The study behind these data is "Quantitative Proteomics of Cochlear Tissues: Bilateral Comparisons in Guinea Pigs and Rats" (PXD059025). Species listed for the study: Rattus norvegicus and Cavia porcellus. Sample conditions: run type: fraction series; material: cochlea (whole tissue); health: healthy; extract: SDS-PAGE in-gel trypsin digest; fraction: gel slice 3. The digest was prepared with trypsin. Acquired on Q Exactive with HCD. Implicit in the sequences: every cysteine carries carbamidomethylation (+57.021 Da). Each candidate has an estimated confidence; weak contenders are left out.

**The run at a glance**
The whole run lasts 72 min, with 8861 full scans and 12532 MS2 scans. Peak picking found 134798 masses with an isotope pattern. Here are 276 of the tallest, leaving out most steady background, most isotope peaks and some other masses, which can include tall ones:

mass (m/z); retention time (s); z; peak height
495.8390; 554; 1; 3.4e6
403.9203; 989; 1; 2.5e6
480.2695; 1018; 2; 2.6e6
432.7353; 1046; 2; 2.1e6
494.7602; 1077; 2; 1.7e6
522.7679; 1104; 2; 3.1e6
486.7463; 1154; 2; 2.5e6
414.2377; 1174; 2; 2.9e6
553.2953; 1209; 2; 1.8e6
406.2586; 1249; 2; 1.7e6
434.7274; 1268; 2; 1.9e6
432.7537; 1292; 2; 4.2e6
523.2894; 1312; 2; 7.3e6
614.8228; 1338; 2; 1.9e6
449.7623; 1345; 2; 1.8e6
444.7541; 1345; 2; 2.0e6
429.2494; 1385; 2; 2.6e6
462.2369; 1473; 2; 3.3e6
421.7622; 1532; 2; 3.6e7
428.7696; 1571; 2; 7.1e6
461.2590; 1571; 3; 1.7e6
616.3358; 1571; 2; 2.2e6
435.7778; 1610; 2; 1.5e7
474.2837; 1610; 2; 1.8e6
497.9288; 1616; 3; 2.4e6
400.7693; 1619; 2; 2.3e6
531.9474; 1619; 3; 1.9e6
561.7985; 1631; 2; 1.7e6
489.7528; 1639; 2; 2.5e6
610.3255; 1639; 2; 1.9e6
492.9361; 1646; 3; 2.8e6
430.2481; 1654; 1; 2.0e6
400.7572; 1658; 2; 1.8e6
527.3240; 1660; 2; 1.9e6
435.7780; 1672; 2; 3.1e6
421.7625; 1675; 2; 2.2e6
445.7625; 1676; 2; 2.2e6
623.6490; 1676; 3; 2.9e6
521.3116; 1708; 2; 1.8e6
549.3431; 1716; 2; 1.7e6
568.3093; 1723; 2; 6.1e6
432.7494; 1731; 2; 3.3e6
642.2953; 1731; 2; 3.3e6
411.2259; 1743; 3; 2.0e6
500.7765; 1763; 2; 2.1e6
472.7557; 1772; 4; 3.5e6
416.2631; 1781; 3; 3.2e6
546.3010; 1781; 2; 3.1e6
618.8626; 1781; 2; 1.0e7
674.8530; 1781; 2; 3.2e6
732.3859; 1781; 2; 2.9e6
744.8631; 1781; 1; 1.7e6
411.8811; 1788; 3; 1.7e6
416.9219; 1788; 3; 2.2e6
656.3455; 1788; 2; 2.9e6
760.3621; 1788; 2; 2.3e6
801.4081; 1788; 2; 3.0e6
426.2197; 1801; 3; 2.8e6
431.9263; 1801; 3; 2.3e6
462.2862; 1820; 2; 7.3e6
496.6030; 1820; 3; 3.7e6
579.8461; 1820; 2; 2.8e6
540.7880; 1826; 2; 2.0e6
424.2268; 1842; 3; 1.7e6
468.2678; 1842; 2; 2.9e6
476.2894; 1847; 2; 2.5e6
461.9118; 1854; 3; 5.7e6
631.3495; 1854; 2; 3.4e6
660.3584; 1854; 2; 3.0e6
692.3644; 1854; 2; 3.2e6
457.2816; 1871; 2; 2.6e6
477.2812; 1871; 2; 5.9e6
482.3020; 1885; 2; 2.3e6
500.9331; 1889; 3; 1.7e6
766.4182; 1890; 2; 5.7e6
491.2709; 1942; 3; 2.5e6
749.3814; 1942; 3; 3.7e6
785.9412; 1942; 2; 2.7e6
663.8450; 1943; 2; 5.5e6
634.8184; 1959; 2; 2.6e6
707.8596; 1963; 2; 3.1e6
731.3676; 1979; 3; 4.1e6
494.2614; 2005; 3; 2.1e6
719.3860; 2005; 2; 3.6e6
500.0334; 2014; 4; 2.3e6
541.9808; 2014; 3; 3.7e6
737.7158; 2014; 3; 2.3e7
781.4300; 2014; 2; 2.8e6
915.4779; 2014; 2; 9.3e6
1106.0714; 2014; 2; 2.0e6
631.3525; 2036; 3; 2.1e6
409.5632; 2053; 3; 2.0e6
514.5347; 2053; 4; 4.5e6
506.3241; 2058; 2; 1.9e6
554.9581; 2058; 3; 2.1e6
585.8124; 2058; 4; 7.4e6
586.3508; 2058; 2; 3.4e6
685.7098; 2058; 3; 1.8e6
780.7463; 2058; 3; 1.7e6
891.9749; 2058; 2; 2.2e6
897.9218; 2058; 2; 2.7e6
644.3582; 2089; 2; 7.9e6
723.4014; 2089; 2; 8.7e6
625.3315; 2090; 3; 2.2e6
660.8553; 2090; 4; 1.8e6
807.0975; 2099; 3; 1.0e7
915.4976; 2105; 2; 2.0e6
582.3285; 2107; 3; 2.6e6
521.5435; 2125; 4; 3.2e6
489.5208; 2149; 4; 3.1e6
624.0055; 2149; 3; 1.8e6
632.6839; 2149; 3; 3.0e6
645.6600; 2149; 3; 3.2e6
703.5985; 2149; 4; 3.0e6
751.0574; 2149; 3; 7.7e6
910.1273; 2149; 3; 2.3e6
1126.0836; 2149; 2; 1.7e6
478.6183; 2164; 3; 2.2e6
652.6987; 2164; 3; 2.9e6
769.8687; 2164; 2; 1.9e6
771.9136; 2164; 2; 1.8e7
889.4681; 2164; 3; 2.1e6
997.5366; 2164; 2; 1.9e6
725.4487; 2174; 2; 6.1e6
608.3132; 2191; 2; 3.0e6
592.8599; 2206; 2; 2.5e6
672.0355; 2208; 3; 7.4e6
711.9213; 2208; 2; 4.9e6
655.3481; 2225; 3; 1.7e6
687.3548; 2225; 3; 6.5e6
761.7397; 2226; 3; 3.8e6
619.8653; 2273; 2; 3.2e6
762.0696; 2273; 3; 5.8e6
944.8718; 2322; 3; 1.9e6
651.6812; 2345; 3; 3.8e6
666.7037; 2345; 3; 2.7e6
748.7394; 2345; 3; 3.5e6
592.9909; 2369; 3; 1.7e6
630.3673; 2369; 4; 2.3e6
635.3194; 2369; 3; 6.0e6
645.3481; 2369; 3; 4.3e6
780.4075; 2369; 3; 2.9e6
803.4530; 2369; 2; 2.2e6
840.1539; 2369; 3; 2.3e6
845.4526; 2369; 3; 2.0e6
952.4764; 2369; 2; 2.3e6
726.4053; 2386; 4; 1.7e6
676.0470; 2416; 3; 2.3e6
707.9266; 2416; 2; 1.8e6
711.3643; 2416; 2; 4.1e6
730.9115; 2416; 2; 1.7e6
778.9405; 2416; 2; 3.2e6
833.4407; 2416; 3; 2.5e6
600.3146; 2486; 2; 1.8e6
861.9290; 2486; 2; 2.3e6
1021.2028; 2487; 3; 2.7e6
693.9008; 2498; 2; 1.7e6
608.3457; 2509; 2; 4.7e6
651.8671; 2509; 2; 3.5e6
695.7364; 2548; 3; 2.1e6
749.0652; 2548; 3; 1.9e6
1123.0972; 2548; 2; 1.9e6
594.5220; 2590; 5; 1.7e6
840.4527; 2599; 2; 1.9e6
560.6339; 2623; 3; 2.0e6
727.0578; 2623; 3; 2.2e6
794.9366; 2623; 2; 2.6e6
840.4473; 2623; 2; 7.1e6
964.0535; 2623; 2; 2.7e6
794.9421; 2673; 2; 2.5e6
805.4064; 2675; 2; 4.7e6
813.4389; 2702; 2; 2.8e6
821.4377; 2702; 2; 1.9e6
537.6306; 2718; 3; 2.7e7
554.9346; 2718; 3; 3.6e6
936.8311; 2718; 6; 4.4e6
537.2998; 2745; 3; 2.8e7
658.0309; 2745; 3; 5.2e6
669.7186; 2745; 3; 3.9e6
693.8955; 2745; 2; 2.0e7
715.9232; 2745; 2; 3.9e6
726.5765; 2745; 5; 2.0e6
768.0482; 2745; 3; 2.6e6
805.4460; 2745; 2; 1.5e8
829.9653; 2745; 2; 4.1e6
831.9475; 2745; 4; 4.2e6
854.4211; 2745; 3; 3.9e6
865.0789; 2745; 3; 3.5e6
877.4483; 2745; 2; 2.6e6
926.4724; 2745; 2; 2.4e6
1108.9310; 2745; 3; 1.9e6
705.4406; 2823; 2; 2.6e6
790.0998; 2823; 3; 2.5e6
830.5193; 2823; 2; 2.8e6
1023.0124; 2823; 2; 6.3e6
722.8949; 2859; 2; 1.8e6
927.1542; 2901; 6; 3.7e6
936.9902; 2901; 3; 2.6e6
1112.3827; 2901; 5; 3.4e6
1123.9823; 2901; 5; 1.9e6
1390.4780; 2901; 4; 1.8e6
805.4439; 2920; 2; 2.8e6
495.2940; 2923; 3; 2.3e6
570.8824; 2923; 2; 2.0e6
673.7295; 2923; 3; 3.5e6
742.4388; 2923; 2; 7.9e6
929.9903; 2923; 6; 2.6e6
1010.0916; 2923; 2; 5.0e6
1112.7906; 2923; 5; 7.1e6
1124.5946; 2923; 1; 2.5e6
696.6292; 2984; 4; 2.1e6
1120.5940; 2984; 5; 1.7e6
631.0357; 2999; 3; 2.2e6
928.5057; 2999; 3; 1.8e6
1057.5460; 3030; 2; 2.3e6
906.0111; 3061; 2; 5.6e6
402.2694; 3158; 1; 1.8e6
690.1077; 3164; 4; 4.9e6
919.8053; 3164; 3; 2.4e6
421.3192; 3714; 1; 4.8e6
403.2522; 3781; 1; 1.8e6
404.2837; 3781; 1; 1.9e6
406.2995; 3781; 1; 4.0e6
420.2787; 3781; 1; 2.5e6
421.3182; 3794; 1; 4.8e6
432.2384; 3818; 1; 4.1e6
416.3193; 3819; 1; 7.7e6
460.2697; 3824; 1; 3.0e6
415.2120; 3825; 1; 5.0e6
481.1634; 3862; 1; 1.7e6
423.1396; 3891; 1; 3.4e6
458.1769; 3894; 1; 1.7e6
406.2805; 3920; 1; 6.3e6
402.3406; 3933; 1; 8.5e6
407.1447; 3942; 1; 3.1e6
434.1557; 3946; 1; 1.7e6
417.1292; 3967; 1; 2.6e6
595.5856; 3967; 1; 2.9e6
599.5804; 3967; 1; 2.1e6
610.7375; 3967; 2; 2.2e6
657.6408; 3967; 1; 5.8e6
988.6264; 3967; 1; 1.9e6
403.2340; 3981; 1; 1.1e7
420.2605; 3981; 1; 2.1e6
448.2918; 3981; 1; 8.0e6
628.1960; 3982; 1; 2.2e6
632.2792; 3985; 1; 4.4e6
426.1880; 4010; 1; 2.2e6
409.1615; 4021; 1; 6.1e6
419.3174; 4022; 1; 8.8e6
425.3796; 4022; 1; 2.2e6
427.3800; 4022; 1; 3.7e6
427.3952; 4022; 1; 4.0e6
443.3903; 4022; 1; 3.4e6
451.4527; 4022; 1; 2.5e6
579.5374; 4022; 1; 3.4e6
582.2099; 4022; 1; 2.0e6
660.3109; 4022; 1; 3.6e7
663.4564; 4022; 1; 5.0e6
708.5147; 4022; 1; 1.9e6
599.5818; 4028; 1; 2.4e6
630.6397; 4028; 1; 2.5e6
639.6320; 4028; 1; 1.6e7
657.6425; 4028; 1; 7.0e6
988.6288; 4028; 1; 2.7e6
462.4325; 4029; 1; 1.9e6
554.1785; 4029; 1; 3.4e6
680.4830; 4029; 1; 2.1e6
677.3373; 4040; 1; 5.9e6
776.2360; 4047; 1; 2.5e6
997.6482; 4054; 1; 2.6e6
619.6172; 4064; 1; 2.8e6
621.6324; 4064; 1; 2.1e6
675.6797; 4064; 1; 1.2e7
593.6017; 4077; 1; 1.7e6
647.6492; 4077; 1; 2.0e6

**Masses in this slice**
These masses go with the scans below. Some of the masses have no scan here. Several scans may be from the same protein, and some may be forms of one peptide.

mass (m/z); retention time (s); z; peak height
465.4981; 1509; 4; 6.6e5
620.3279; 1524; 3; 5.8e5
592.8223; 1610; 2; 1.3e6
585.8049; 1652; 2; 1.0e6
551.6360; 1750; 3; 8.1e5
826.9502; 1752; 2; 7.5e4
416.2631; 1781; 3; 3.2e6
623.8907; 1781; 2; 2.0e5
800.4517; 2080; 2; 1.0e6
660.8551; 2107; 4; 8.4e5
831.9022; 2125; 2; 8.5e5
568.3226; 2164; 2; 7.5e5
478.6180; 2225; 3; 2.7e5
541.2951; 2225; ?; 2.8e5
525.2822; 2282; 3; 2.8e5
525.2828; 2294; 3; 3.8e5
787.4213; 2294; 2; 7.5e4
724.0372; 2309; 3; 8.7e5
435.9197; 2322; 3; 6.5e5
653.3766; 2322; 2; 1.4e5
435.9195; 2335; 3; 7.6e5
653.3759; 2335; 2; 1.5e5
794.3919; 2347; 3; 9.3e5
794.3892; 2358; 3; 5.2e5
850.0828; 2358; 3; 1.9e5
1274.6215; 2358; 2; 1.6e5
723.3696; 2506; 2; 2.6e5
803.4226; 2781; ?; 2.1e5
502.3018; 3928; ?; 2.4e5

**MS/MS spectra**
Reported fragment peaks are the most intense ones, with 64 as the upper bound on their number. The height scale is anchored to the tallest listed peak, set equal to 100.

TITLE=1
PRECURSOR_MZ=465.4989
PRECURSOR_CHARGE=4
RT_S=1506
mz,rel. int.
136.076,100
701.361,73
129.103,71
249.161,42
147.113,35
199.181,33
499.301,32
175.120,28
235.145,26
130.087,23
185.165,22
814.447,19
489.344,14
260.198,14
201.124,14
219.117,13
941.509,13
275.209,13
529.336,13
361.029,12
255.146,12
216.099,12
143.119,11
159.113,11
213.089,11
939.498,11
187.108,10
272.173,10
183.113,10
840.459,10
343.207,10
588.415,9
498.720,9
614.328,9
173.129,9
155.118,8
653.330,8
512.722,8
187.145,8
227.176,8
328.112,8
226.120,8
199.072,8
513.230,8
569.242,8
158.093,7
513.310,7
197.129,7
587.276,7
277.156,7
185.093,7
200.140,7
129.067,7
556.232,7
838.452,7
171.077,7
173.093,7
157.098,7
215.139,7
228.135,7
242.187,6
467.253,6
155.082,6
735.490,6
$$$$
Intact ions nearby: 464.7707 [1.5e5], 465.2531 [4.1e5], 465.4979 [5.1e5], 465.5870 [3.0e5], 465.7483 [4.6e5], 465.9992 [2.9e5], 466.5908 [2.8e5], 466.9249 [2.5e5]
Peak labels:
m/z 147.113: y1
m/z 260.198: y2
m/z 187.145: y3²⁺
m/z 840.459: y7
m/z 941.509: y8
m/z 277.156: b2
m/z 129.103: y1-H2O
m/z 130.087: y1-NH3
m/z 242.187: y2-H2O
m/z 249.161: a2
m/z 328.112: int(PDD)
m/z 136.076: Y immonium
Peptide call: LYVSPDDKTSNEHILK
Conf.: 0.90

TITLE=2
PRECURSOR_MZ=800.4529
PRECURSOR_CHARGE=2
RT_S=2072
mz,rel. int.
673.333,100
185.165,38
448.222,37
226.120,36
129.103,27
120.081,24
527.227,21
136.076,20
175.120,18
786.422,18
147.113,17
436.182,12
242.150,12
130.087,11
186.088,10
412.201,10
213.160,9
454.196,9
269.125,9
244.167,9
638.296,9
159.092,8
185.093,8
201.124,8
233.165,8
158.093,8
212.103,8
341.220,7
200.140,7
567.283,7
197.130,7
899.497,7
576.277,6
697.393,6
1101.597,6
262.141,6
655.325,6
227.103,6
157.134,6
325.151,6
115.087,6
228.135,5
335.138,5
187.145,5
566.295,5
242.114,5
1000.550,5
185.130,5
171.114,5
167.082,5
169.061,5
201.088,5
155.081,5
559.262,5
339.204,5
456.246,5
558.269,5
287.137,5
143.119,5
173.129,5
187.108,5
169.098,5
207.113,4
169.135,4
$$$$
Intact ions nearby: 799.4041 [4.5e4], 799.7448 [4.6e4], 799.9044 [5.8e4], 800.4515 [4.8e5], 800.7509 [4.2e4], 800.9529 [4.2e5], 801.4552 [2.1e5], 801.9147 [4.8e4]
Peak labels:
m/z 147.113: y1
m/z 262.141: y2
m/z 448.222: y3
m/z 576.277: y4
m/z 673.333: y5
m/z 786.422: y6
m/z 899.497: y7
m/z 1000.550: y8
m/z 1101.597: y9
m/z 213.160: b2
m/z 341.220: b3
m/z 129.103: y1-H2O
m/z 130.087: y1-NH3
m/z 558.269: y4-H2O
m/z 655.325: y5-H2O
m/z 185.165: a2
m/z 158.093: int(QG-CO)
m/z 186.088: int(QG)
m/z 226.120: int(PQ)
m/z 242.150: int(IQ)
m/z 269.125: int(QGT-H2O)
m/z 287.137: int(QGT)
m/z 339.204: int(LPQ)
m/z 412.201: int(PQW)
m/z 527.227: int(PQWD)
m/z 159.092: W immonium
Peptide call: VIQGTTTLLPQWDK
Conf.: 0.99

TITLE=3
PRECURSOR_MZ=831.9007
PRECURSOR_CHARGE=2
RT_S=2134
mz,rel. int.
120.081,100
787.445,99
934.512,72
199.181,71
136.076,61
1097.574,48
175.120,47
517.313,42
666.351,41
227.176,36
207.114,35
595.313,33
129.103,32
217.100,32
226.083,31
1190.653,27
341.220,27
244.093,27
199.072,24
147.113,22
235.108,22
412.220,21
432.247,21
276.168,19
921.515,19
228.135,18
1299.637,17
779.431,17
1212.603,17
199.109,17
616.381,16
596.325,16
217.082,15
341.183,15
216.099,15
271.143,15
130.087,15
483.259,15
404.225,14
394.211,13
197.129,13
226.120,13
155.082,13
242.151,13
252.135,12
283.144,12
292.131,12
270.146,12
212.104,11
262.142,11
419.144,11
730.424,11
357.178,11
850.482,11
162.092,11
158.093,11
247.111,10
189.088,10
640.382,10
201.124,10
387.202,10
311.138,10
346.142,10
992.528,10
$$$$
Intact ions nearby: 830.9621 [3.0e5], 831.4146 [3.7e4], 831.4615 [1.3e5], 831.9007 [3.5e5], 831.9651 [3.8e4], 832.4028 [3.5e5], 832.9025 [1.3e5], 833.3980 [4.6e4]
Peak labels:
m/z 175.120: y1
m/z 276.168: y2
m/z 404.225: y3
m/z 517.313: y4
m/z 616.381: y5
m/z 730.424: y6
m/z 787.445: y7
m/z 934.512: y8
m/z 1097.574: y9
m/z 1212.603: y10
m/z 1299.637: y11
m/z 235.108: b2
m/z 158.093: y1-NH3
m/z 387.202: y3-NH3
m/z 217.100: b2-H2O
m/z 346.142: b3-H2O
m/z 207.114: a2
m/z 189.088: int(SE-CO)
m/z 199.072: int(SE-H2O)
m/z 217.082: int(SE)
m/z 242.151: int(LQ)
m/z 271.143: int(GNV)
m/z 283.144: int(YF-CO)
m/z 311.138: int(YF)
m/z 341.220: int(VLQ)
m/z 419.144: int(SESD)
m/z 120.081: F immonium
m/z 136.076: Y immonium
Peptide call: FSESDYFGNVLQTR
Conf.: 0.99

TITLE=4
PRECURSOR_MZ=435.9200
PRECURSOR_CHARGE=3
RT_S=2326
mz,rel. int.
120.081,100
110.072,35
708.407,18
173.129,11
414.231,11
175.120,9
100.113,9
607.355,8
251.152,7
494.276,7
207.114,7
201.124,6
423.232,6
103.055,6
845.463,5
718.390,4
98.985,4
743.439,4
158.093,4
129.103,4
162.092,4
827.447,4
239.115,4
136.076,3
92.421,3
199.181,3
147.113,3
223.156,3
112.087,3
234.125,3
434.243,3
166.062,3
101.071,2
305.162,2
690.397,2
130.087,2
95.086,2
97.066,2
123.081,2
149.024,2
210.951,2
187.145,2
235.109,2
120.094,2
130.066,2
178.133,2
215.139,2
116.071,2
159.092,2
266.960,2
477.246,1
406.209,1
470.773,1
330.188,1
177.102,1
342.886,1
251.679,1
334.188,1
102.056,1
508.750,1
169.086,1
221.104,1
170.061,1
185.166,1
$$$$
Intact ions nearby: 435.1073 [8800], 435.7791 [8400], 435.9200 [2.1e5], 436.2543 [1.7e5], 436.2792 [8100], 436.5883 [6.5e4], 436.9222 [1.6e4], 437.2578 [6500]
Peak labels:
m/z 175.120: y1
m/z 423.232: y3
m/z 494.276: y4
m/z 607.355: y5
m/z 708.407: y6
m/z 845.463: y7
m/z 235.109: b2
m/z 158.093: y1-NH3
m/z 305.162: y2-NH3
m/z 406.209: y3-NH3
m/z 477.246: y4-NH3
m/z 690.397: y6-H2O
m/z 827.447: y7-H2O
m/z 414.231: y7-H2O²⁺
m/z 470.773: y8-H2O²⁺
m/z 207.114: a2
m/z 173.129: int(SL-CO)
m/z 187.145: int(TL-CO)
m/z 201.124: int(SL)
m/z 215.139: int(TL)
m/z 221.104: int(HT-H2O)
m/z 223.156: int(LH-CO)
m/z 239.115: int(HT)
m/z 251.152: int(LH)
m/z 110.072: H immonium
m/z 112.087: R-NH3 immonium
m/z 120.081: F immonium
Peptide call: FSLLHTLATFR
Conf.: 0.99

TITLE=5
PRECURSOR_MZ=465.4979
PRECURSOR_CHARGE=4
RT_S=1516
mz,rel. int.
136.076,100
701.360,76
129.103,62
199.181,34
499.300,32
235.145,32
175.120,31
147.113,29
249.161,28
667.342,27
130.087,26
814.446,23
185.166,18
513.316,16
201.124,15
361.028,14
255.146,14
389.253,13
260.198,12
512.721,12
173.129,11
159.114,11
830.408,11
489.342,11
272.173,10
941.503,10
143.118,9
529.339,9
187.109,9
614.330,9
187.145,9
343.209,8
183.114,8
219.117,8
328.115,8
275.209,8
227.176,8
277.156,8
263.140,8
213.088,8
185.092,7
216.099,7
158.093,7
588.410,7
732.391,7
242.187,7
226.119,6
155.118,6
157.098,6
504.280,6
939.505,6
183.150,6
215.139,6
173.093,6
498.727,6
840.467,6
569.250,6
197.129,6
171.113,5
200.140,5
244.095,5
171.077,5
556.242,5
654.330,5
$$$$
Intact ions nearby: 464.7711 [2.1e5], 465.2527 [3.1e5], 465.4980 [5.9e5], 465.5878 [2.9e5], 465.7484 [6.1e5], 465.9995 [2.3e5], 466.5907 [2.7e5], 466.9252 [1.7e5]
The same precursor as scan 1 and at about the same time. Shared peaks include scan 1's b2, y1, y2, y3²⁺, y7 and y8.
Peak labels:
m/z 147.113: y1
m/z 260.198: y2
m/z 187.145: y3²⁺
m/z 840.467: y7
m/z 941.503: y8
m/z 277.156: b2
m/z 129.103: y1-H2O
m/z 130.087: y1-NH3
m/z 242.187: y2-H2O
m/z 249.161: a2
m/z 328.115: int(PDD)
m/z 136.076: Y immonium
Peptide call: LYVSPDDKTSNEHILK
Conf.: 0.90

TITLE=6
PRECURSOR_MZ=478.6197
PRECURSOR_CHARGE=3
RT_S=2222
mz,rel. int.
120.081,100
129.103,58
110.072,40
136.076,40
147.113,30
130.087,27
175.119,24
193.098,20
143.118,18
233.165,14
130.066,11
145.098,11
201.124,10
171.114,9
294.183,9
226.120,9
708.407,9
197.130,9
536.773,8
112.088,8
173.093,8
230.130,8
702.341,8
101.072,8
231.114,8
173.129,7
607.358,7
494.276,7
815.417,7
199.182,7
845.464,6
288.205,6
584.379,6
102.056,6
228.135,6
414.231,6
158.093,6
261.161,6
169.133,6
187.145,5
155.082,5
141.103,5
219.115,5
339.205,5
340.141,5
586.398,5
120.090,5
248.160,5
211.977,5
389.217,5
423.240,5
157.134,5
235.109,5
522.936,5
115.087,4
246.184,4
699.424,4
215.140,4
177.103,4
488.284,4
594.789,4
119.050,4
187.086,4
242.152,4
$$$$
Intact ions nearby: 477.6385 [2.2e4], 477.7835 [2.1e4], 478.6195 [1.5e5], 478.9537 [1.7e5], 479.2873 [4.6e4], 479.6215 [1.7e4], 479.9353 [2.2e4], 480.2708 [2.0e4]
Relative to scan 4, the neutral mass is about 128.10 Da heavier. Shared peaks include scan 4's y1, y3, y4, y5, y6 and y7.
Peak labels:
m/z 175.119: y1
m/z 423.240: y3
m/z 494.276: y4
m/z 607.358: y5
m/z 708.407: y6
m/z 845.464: y7
m/z 158.093: y1-NH3
m/z 414.231: y7-H2O²⁺
m/z 110.072: H immonium
m/z 112.088: R-NH3 immonium
m/z 120.081: F immonium
Peptide call: KFSLLHTLATFR
Conf.: 0.99

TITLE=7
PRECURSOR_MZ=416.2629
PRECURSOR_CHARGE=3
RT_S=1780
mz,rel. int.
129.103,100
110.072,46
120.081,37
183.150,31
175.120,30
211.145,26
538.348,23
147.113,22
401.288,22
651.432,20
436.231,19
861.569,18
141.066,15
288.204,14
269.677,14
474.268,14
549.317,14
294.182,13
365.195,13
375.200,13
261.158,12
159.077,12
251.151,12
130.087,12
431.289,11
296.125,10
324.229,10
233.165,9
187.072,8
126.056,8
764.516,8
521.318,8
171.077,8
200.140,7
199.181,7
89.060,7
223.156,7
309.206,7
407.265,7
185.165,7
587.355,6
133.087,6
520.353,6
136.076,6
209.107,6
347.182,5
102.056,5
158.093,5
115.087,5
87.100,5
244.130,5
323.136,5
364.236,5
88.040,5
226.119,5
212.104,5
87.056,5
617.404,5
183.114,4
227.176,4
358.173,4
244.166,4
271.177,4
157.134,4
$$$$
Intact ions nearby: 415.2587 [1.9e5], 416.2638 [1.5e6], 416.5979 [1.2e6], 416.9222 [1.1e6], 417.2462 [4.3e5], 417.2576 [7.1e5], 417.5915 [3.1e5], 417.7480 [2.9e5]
Peak labels:
m/z 175.120: y1
m/z 288.204: y2
m/z 401.288: y3
m/z 538.348: y4
m/z 269.677: y4²⁺
m/z 651.432: y5
m/z 764.516: y6
m/z 861.569: y7
m/z 431.289: y7²⁺
m/z 187.072: b2
m/z 158.093: y1-NH3
m/z 271.177: y2-NH3
m/z 521.318: y4-NH3
m/z 159.077: a2
m/z 324.229: int(PLL)
m/z 364.236: int(LLH)
m/z 88.040: D immonium
m/z 110.072: H immonium
Peptide call: ADAKPLLHILR
Conf.: 0.99
Apparently also in the isolation window: NLHALILVNNK/3 at m/z 416.92, with y1 147.113, y2 261.158, b3 365.195, y3 375.200, b4 436.231, y4 474.268, b5 549.317, y5 587.355

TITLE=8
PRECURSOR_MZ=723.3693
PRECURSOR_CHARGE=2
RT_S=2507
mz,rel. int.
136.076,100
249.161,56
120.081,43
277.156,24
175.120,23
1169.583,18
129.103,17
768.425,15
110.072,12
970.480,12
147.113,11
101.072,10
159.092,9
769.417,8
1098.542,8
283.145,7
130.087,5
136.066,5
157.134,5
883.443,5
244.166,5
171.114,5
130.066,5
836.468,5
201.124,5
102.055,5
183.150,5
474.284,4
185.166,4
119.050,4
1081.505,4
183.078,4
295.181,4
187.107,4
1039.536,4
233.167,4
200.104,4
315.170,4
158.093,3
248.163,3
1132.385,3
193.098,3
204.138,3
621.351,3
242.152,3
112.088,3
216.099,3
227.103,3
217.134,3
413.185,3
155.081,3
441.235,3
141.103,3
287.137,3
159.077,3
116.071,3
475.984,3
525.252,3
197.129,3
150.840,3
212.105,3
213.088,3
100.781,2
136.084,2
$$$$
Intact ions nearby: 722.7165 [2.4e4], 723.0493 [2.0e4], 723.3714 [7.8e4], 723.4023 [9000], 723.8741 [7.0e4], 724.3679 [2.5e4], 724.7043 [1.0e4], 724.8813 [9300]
Peak labels:
m/z 175.120: y1
m/z 474.284: y3
m/z 621.351: y4
m/z 768.425: y5
m/z 883.443: y6
m/z 970.480: y7
m/z 1098.542: y8
m/z 1169.583: y9
m/z 277.156: b2
m/z 158.093: y1-NH3
m/z 1081.505: y8-NH3
m/z 249.161: a2
m/z 200.104: int(AQ)
m/z 216.099: int(QS)
m/z 287.137: int(AQS)
m/z 101.072: Q immonium
m/z 112.088: R-NH3 immonium
m/z 120.081: F immonium
m/z 136.076: Y immonium
m/z 159.092: W immonium
Peptide call: YLAQSDFFWLR
Conf.: 0.99

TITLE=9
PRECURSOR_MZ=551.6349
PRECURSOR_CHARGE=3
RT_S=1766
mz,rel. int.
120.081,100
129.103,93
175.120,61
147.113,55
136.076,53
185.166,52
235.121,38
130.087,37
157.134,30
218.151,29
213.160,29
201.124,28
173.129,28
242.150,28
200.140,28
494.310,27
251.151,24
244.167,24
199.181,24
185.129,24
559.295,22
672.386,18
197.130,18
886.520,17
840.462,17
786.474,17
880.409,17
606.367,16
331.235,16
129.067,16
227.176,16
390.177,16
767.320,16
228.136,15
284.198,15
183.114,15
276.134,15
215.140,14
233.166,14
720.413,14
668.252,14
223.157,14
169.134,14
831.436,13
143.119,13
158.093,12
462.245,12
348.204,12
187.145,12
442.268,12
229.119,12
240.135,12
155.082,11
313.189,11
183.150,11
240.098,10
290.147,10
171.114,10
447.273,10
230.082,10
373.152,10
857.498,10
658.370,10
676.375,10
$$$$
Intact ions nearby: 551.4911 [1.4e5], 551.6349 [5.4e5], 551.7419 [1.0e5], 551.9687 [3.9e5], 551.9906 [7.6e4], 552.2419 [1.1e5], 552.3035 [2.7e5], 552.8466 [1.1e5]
Peak labels:
m/z 147.113: y1
m/z 218.151: y2
m/z 331.235: y3
m/z 606.367: y5
m/z 720.413: y6
m/z 197.130: b2
m/z 447.273: b4
m/z 676.375: b7
m/z 129.103: y1-H2O
m/z 130.087: y1-NH3
m/z 200.140: y2-H2O
m/z 201.124: y2-NH3
m/z 442.268: y4-NH3
m/z 831.436: y7-NH3
m/z 658.370: b7-H2O
m/z 169.134: a2
m/z 242.150: int(LAG)
m/z 313.189: int(QLA)
m/z 348.204: int(PHL)
m/z 390.177: int(QNF)
m/z 120.081: F immonium
Peptide call: VPHLAGTEQNFQLAK
Conf.: 0.99

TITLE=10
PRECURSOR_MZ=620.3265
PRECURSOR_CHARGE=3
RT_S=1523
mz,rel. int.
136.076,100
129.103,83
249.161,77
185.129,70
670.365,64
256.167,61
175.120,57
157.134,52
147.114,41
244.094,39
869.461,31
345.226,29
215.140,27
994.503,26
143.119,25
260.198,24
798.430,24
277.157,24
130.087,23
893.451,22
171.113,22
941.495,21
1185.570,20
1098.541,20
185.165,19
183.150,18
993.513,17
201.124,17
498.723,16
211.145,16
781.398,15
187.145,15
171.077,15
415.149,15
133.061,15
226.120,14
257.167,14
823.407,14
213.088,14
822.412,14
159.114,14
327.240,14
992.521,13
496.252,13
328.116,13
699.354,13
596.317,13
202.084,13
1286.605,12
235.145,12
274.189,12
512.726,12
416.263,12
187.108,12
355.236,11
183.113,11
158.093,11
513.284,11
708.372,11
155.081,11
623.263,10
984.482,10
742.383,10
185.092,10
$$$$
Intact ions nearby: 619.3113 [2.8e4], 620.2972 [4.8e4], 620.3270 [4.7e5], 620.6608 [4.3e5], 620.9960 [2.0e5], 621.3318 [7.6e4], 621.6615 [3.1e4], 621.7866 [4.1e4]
The same neutral mass as scan 5, at another charge and at about the same time. Shared peaks include that scan's b2, y1, y2, y3²⁺ and y8.
Peak labels:
m/z 147.114: y1
m/z 260.198: y2
m/z 187.145: y3²⁺
m/z 941.495: y8
m/z 742.383: y13²⁺
m/z 277.157: b2
m/z 129.103: y1-H2O
m/z 130.087: y1-NH3
m/z 249.161: a2
m/z 328.116: int(PDD)
m/z 415.149: int(SPDD)
m/z 136.076: Y immonium
Peptide call: LYVSPDDKTSNEHILK
Conf.: 0.90

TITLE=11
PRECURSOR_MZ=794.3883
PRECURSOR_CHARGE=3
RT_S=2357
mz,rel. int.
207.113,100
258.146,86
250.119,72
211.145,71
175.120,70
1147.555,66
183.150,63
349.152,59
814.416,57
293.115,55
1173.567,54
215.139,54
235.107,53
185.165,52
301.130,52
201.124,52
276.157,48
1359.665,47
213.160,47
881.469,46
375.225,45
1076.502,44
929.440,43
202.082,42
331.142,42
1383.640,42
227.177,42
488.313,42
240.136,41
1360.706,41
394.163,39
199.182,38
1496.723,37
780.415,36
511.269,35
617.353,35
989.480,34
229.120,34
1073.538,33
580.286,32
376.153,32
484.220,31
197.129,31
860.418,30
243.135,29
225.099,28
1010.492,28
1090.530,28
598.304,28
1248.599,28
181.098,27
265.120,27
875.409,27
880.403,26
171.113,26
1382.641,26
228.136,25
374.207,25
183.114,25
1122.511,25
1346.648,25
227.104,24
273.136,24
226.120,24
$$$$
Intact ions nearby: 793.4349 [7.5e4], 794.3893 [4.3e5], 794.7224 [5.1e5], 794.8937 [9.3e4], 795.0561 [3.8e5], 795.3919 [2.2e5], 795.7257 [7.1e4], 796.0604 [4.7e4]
Peak labels:
m/z 276.157: y2
m/z 375.225: y3
m/z 488.313: y4
m/z 617.353: y5
m/z 780.415: y6
m/z 881.469: y7
m/z 1010.492: y8
m/z 1173.567: y9
m/z 1359.665: y11
m/z 1496.723: y12
m/z 235.107: b2
m/z 349.152: b3
m/z 258.146: y2-H2O
m/z 331.142: b3-H2O
m/z 207.113: a2
m/z 374.207: int(YPL)
m/z 376.153: int(YET-H2O)
m/z 394.163: int(YET)
m/z 511.269: int(PLYH)
m/z 598.304: int(PLYHS)
Peptide call: FSNYPLYHSVYETYELVEK
Conf.: 0.99

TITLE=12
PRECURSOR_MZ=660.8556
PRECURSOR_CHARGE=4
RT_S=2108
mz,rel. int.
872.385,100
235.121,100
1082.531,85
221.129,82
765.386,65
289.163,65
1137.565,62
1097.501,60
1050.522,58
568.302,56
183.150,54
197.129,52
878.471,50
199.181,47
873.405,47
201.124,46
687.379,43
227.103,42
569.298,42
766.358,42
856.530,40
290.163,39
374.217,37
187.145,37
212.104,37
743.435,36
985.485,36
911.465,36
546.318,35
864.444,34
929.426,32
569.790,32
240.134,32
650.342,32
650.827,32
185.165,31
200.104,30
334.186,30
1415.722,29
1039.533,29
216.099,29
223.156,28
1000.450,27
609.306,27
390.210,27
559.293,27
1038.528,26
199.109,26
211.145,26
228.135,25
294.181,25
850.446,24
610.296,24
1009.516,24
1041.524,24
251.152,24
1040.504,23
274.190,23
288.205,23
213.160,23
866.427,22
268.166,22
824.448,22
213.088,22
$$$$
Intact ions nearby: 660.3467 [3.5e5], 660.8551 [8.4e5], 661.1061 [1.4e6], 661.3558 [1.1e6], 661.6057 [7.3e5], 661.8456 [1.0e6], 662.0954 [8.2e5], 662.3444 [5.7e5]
Peak labels:
m/z 374.217: y3
m/z 872.385: y7
m/z 985.485: y8
m/z 1082.531: y9
m/z 610.296: y10²⁺
m/z 1415.722: y12
m/z 609.306: b6
m/z 765.386: b8
m/z 878.471: b9
m/z 650.827: y11-H2O²⁺
m/z 290.163: b3-H2O
m/z 228.135: int(AVG)
m/z 268.166: int(GLP)
m/z 334.186: int(PVH)
Peptide call: HGITEAVGLPHIPVHPIGYYDAQR
Conf.: 0.90

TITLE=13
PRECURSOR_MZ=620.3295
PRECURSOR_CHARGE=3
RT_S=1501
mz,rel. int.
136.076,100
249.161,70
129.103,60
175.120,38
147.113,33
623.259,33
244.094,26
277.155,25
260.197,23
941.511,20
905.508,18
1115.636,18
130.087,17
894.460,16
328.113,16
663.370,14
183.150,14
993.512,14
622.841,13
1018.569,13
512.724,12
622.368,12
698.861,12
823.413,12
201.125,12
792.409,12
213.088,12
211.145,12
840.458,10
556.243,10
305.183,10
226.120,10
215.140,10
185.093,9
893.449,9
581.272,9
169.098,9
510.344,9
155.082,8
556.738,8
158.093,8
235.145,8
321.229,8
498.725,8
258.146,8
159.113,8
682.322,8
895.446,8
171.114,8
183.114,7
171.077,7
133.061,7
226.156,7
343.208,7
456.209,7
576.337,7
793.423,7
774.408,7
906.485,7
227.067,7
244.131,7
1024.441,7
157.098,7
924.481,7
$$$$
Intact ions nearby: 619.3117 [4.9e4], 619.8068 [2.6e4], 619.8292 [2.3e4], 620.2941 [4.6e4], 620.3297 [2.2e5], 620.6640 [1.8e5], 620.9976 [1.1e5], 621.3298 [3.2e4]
Same neutral mass as scan 1, in a different charge state and at about the same time. Shared peaks include scan 1's b2, y1, y2, y7 and y8.
Peak labels:
m/z 147.113: y1
m/z 260.197: y2
m/z 510.344: y4
m/z 840.458: y7
m/z 941.511: y8
m/z 698.861: y12²⁺
m/z 277.155: b2
m/z 129.103: y1-H2O
m/z 130.087: y1-NH3
m/z 622.368: y5-NH3
m/z 924.481: y8-NH3
m/z 249.161: a2
m/z 328.113: int(PDD)
m/z 456.209: int(PDDK)
m/z 136.076: Y immonium
Peptide call: LYVSPDDKTSNEHILK
Conf.: 0.90

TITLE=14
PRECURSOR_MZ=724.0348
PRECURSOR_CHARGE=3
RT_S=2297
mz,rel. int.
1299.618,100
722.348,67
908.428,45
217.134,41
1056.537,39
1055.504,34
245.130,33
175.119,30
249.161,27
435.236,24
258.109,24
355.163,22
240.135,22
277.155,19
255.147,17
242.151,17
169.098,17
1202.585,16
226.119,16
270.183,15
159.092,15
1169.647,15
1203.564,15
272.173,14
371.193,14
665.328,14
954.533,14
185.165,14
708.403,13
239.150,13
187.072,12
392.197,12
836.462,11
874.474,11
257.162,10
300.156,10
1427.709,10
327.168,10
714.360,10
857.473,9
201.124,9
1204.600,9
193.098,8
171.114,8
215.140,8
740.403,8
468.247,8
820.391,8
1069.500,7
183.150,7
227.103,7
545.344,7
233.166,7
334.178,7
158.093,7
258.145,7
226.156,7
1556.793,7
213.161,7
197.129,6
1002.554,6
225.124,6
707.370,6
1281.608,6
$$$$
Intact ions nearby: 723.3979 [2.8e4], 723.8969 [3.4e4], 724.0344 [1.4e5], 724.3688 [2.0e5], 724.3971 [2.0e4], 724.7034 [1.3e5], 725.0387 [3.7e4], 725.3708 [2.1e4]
Peak labels:
m/z 175.119: y1
m/z 272.173: y2
m/z 435.236: y3
m/z 665.328: y5
m/z 722.348: y6
m/z 908.428: y7
m/z 1055.504: y8
m/z 1299.618: y10
m/z 1427.709: y11
m/z 714.360: y11²⁺
m/z 245.130: b2
m/z 158.093: y1-NH3
m/z 255.147: y2-NH3
m/z 1281.608: y10-H2O
m/z 217.134: a2
m/z 169.098: int(PA)
m/z 187.072: int(GE)
m/z 226.119: int(PAG)
m/z 226.156: int(KP)
m/z 242.151: int(LQ)
m/z 257.162: int(QK)
m/z 258.109: int(AGE)
m/z 300.156: int(GEL)
m/z 355.163: int(PAGE)
m/z 371.193: int(ELQ)
m/z 392.197: int(PFF)
m/z 468.247: int(PAGEL)
m/z 159.092: W immonium
Peptide call: FPAGELQKPFFWGTEYPR
Conf.: 0.99

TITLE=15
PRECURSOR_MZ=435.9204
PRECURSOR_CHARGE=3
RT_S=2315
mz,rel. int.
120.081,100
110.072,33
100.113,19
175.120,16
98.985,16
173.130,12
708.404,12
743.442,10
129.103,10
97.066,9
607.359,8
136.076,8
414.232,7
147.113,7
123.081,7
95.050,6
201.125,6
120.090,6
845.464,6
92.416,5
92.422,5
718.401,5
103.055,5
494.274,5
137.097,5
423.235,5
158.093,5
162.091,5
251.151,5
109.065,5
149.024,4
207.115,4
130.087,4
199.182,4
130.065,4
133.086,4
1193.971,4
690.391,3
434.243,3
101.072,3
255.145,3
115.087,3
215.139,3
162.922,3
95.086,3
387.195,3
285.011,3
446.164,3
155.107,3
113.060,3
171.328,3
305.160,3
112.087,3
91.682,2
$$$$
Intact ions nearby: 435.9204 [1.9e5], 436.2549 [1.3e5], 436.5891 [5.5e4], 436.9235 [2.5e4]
Same precursor as scan 4 and at about the same time. Recurring here: that scan's y1, y3, y4, y5, y6 and y7.
Peak labels:
m/z 175.120: y1
m/z 423.235: y3
m/z 494.274: y4
m/z 607.359: y5
m/z 708.404: y6
m/z 845.464: y7
m/z 158.093: y1-NH3
m/z 305.160: y2-NH3
m/z 690.391: y6-H2O
m/z 414.232: y7-H2O²⁺
m/z 207.115: a2
m/z 173.130: int(SL-CO)
m/z 201.125: int(SL)
m/z 215.139: int(TL)
m/z 251.151: int(LH)
m/z 110.072: H immonium
m/z 112.087: R-NH3 immonium
m/z 120.081: F immonium
Peptide call: FSLLHTLATFR
Conf.: 0.99

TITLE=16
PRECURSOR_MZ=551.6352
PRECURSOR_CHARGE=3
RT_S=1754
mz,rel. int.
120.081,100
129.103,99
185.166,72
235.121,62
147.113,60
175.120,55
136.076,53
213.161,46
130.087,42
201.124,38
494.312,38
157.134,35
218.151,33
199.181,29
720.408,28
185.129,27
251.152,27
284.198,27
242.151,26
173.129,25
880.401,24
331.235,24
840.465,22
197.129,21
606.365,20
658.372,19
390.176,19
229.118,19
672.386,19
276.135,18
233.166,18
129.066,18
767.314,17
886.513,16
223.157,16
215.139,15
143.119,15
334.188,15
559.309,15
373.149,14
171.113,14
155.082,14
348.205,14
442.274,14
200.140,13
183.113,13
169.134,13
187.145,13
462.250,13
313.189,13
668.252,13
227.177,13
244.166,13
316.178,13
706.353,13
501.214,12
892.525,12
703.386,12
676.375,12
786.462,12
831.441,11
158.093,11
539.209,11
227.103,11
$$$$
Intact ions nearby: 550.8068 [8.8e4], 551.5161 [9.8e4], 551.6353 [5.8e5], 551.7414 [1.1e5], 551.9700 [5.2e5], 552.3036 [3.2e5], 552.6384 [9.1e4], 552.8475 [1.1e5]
Same precursor as scan 9 and at about the same time. The peaks in common include scan 9's b2, b7, y1, y2, y3, y5 and y6.
Peak labels:
m/z 147.113: y1
m/z 218.151: y2
m/z 331.235: y3
m/z 606.365: y5
m/z 720.408: y6
m/z 197.129: b2
m/z 334.188: b3
m/z 676.375: b7
m/z 129.103: y1-H2O
m/z 130.087: y1-NH3
m/z 200.140: y2-H2O
m/z 201.124: y2-NH3
m/z 703.386: y6-NH3
m/z 831.441: y7-NH3
m/z 316.178: b3-H2O
m/z 658.372: b7-H2O
m/z 169.134: a2
m/z 242.151: int(LAG)
m/z 313.189: int(QLA)
m/z 348.205: int(PHL)
m/z 390.176: int(QNF)
m/z 120.081: F immonium
Peptide call: VPHLAGTEQNFQLAK
Conf.: 0.99

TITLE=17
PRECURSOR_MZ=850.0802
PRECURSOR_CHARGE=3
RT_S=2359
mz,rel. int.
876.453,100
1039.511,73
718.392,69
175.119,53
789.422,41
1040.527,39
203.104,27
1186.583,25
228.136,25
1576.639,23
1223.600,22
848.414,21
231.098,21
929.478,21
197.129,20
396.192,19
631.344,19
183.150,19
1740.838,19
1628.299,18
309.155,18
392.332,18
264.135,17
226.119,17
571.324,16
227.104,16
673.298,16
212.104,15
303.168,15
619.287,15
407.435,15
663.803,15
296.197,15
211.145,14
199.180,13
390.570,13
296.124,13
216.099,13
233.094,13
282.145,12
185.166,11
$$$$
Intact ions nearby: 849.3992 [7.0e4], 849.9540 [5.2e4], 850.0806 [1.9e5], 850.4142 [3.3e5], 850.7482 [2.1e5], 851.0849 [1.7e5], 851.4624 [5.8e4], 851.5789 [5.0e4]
Peak labels:
m/z 175.119: y1
m/z 631.344: y5
m/z 718.392: y6
m/z 789.422: y7
m/z 876.453: y8
m/z 1039.511: y9
m/z 1186.583: y10
m/z 231.098: b2
m/z 203.104: a2
m/z 212.104: int(NP)
m/z 216.099: int(TN)
Peptide call: TEWFTNPTTVNAFYSASTNQIR
Conf.: 0.90

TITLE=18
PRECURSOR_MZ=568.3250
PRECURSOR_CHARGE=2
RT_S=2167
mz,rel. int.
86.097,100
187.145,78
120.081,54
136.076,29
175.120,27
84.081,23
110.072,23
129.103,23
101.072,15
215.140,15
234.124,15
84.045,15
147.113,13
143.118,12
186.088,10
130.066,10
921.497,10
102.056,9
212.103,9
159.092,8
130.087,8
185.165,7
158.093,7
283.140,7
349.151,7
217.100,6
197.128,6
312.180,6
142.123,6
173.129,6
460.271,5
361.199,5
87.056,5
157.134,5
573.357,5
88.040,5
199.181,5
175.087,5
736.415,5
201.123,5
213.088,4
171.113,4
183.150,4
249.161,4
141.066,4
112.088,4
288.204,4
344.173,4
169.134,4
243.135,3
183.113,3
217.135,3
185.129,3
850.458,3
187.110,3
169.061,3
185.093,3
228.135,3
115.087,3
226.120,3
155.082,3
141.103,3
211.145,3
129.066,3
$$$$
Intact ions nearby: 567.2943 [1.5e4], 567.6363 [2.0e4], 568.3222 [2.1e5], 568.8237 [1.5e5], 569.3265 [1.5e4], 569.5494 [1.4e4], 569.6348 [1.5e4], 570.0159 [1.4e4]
Peak labels:
m/z 175.120: y1
m/z 361.199: y2
m/z 460.271: y3
m/z 573.357: y4
m/z 736.415: y5
m/z 850.458: y6
m/z 921.497: y7
m/z 215.140: b2
m/z 158.093: y1-NH3
m/z 344.173: y2-NH3
m/z 197.128: b2-H2O
m/z 187.145: a2
m/z 157.134: int(IA-CO)
m/z 185.129: int(IA)
m/z 186.088: int(AN)
m/z 349.151: int(ANY)
m/z 86.097: L/I immonium
m/z 87.056: N immonium
m/z 112.088: R-NH3 immonium
m/z 136.076: Y immonium
m/z 159.092: W immonium
Peptide call: TIANYLVWR
Conf.: 0.99

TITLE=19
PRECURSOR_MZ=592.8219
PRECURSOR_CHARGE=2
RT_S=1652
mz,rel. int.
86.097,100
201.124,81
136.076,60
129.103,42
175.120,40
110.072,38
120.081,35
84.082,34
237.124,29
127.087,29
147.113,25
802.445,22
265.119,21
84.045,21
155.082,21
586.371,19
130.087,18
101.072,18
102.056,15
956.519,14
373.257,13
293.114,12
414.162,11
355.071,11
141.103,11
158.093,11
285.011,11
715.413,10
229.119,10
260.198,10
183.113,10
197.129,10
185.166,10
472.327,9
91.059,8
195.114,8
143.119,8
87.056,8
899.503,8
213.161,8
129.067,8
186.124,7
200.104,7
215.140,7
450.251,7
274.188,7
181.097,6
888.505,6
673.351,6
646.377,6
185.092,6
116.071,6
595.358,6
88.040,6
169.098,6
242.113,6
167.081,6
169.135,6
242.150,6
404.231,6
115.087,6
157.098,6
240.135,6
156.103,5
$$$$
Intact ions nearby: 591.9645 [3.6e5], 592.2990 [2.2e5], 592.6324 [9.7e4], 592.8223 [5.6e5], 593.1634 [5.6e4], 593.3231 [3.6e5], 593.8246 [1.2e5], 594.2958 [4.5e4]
Peak labels:
m/z 175.120: y1
m/z 274.188: y2
m/z 373.257: y3
m/z 472.327: y4
m/z 586.371: y5
m/z 715.413: y6
m/z 802.445: y7
m/z 899.503: y8
m/z 450.251: y8²⁺
m/z 956.519: y9
m/z 229.119: b2
m/z 158.093: y1-NH3
m/z 88.040: a1
m/z 201.124: a2
m/z 242.113: int(GPS)
m/z 84.045: E-H2O immonium
m/z 86.097: L/I immonium
m/z 87.056: N immonium
m/z 102.056: E immonium
Peptide call: DIGPSENVVVR
Conf.: 0.99

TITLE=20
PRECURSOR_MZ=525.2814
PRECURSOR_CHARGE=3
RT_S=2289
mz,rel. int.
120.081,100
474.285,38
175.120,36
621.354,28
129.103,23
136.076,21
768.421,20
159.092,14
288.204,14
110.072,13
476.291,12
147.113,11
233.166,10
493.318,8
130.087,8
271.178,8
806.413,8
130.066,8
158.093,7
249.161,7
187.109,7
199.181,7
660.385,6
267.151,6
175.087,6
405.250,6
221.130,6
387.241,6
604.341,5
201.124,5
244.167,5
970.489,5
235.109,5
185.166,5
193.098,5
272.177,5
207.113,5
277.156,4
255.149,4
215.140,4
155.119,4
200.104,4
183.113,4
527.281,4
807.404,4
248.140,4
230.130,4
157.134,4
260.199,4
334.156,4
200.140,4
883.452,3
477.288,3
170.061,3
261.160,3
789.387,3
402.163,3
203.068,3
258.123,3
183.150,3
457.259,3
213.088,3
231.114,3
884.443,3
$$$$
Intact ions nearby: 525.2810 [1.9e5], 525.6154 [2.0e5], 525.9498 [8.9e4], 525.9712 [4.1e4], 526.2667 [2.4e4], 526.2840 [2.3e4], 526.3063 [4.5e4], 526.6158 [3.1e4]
Relative to scan 8, this peptide measures about 128.10 Da heavier. The peaks in common include scan 8's y1, y3, y4, y5, y6 and y7. Shifted by that mass: scan 8's b2 to 405.250 (b3 here).
Peak labels:
m/z 175.120: y1
m/z 288.204: y2
m/z 474.285: y3
m/z 621.354: y4
m/z 768.421: y5
m/z 883.452: y6
m/z 970.489: y7
m/z 405.250: b3
m/z 476.291: b4
m/z 604.341: b5
m/z 806.413: b7
m/z 158.093: y1-NH3
m/z 271.178: y2-NH3
m/z 457.259: y3-NH3
m/z 387.241: b3-H2O
m/z 789.387: b7-NH3
m/z 200.104: int(AQ)
m/z 203.068: int(SD)
m/z 249.161: int(YL-CO)
m/z 277.156: int(YL)
m/z 334.156: int(FW)
m/z 402.163: int(AQSD)
m/z 120.081: F immonium
m/z 136.076: Y immonium
m/z 159.092: W immonium
Peptide call: KYLAQSDFFWLR
Conf.: 0.99

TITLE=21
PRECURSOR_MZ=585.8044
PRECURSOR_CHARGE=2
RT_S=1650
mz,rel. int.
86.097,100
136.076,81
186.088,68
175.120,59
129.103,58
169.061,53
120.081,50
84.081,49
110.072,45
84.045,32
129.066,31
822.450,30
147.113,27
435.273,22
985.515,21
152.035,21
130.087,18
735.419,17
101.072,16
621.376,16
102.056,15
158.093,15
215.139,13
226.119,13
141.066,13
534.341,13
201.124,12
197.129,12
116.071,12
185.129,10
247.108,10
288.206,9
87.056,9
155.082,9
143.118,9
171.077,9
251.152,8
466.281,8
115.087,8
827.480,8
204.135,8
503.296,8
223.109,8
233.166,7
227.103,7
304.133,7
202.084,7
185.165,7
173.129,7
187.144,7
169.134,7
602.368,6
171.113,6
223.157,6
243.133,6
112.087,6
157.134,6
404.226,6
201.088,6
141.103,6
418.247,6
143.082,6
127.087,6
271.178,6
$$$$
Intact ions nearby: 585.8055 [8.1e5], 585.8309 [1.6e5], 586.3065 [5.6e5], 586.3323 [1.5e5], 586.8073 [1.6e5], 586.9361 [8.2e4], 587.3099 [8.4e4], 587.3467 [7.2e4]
Peak labels:
m/z 175.120: y1
m/z 288.206: y2
m/z 435.273: y3
m/z 534.341: y4
m/z 621.376: y5
m/z 735.419: y6
m/z 822.450: y7
m/z 985.515: y8
m/z 186.088: b2
m/z 271.178: y2-NH3
m/z 418.247: y3-NH3
m/z 169.061: b2-NH3
m/z 158.093: a2
m/z 202.084: int(SN)
m/z 84.045: Q-NH3 immonium
m/z 86.097: L/I immonium
m/z 87.056: N immonium
m/z 101.072: Q immonium
m/z 112.087: R-NH3 immonium
m/z 120.081: F immonium
m/z 136.076: Y immonium
Peptide call: GQYSNSVFIR
Conf.: 0.99

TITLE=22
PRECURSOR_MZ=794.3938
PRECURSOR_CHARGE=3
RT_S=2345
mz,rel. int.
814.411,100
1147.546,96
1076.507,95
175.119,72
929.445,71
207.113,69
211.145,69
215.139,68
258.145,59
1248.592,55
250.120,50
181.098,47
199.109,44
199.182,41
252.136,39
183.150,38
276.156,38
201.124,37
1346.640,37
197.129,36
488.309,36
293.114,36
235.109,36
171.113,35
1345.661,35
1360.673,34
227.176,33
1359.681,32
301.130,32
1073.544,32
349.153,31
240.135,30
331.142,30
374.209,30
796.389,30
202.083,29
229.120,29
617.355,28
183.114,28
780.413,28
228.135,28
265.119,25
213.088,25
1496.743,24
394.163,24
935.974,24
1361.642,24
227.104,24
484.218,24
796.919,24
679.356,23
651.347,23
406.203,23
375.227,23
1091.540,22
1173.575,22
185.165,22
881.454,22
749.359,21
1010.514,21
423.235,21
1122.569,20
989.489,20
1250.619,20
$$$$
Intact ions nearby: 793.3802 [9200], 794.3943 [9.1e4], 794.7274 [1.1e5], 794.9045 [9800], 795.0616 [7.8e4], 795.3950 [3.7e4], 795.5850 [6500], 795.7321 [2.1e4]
Same precursor as scan 11 and at about the same time. Shared peaks include scan 11's y4, y5, y6, y7, y8, y9, y11 and y12.
Peak labels:
m/z 276.156: y2
m/z 375.227: y3
m/z 488.309: y4
m/z 617.355: y5
m/z 780.413: y6
m/z 881.454: y7
m/z 1010.514: y8
m/z 1173.575: y9
m/z 1359.681: y11
m/z 1496.743: y12
m/z 235.109: b2
m/z 349.153: b3
m/z 258.145: y2-H2O
m/z 331.142: b3-H2O
m/z 207.113: a2
m/z 374.209: int(YPL)
m/z 394.163: int(YET)
m/z 406.203: int(YEL)
m/z 1360.673: y11 iso1
Peptide call: FSNYPLYHSVYETYELVEK
Conf.: 0.99

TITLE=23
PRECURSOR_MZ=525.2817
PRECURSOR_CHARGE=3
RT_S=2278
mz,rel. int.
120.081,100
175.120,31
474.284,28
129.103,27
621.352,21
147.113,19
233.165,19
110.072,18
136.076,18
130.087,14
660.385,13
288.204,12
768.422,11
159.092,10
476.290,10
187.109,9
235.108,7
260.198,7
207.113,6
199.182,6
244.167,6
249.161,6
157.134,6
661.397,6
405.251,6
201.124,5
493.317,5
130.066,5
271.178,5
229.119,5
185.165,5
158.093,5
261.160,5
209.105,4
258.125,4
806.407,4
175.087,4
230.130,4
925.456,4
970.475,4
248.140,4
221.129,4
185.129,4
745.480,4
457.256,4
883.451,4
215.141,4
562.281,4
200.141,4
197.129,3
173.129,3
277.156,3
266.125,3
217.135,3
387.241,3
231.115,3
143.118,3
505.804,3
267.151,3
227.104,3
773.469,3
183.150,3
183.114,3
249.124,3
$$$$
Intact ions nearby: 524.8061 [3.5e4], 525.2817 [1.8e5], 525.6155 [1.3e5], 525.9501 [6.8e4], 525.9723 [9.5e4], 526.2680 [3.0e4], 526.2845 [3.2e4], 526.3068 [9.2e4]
The same precursor as scan 20 and at about the same time. Recurring here: that scan's b7, y1, y2, y3, y4, y5, y6 and y7.
Peak labels:
m/z 175.120: y1
m/z 288.204: y2
m/z 474.284: y3
m/z 621.352: y4
m/z 768.422: y5
m/z 883.451: y6
m/z 970.475: y7
m/z 405.251: b3
m/z 476.290: b4
m/z 806.407: b7
m/z 158.093: y1-NH3
m/z 271.178: y2-NH3
m/z 457.256: y3-NH3
m/z 387.241: b3-H2O
m/z 157.134: int(LA-CO)
m/z 185.129: int(LA)
m/z 249.161: int(YL-CO)
m/z 277.156: int(YL)
m/z 120.081: F immonium
m/z 136.076: Y immonium
m/z 159.092: W immonium
Peptide call: KYLAQSDFFWLR
Conf.: 0.99

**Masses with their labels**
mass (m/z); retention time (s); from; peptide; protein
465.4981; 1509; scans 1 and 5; LYVSPDDKTSNEHILK; PHEX
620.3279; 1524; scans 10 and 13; LYVSPDDKTSNEHILK; PHEX
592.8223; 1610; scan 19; DIGPSENVVVR; PHEX
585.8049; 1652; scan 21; GQYSNSVFIR; PHEX
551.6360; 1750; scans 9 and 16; VPHLAGTEQNFQLAK; FOLH1
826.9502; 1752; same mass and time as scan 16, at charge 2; VPHLAGTEQNFQLAK; FOLH1
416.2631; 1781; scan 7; ADAKPLLHILR; PHEX
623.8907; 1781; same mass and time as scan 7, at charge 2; ADAKPLLHILR; PHEX
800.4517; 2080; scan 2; VIQGTTTLLPQWDK; PHEX
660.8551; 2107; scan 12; HGITEAVGLPHIPVHPIGYYDAQR; FOLH1
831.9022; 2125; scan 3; FSESDYFGNVLQTR; PHEX
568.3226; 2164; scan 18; TIANYLVWR; PHEX
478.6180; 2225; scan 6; KFSLLHTLATFR; PHEX
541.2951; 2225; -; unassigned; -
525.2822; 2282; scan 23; KYLAQSDFFWLR; PHEX
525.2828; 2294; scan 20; KYLAQSDFFWLR; PHEX
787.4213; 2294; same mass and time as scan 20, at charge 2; KYLAQSDFFWLR; PHEX
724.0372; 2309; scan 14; FPAGELQKPFFWGTEYPR; PHEX
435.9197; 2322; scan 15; FSLLHTLATFR; PHEX
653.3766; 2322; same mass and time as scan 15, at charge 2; FSLLHTLATFR; PHEX
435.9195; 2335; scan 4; FSLLHTLATFR; PHEX
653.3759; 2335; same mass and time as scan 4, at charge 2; FSLLHTLATFR; PHEX
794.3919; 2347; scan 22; FSNYPLYHSVYETYELVEK; FOLH1
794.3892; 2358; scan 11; FSNYPLYHSVYETYELVEK; FOLH1
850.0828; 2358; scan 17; TEWFTNPTTVNAFYSASTNQIR; PHEX
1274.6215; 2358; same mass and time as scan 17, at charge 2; TEWFTNPTTVNAFYSASTNQIR; PHEX
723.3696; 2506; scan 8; YLAQSDFFWLR; PHEX
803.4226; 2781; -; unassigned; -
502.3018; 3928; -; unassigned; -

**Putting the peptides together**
- Scans 1, 2, 3, 4, 5, 6, 7, 8, 10, 13, 14, 15, 17, 18, 19, 20, 21 and 23: 13 peptides of Phosphate regulating endopeptidase X-linked (PHEX, H0V779). These scans cover residues 151-161, 184-221, 332-342, 361-369, 392-405, 497-522 and 528-567 of its 749 residues.
- Scans 9, 11, 12, 16 and 22: 3 peptides of glutamate carboxypeptidase II (FOLH1, A0A286XLX4). These scans cover residues 81-95, 282-305 and 547-565 of its 751 residues.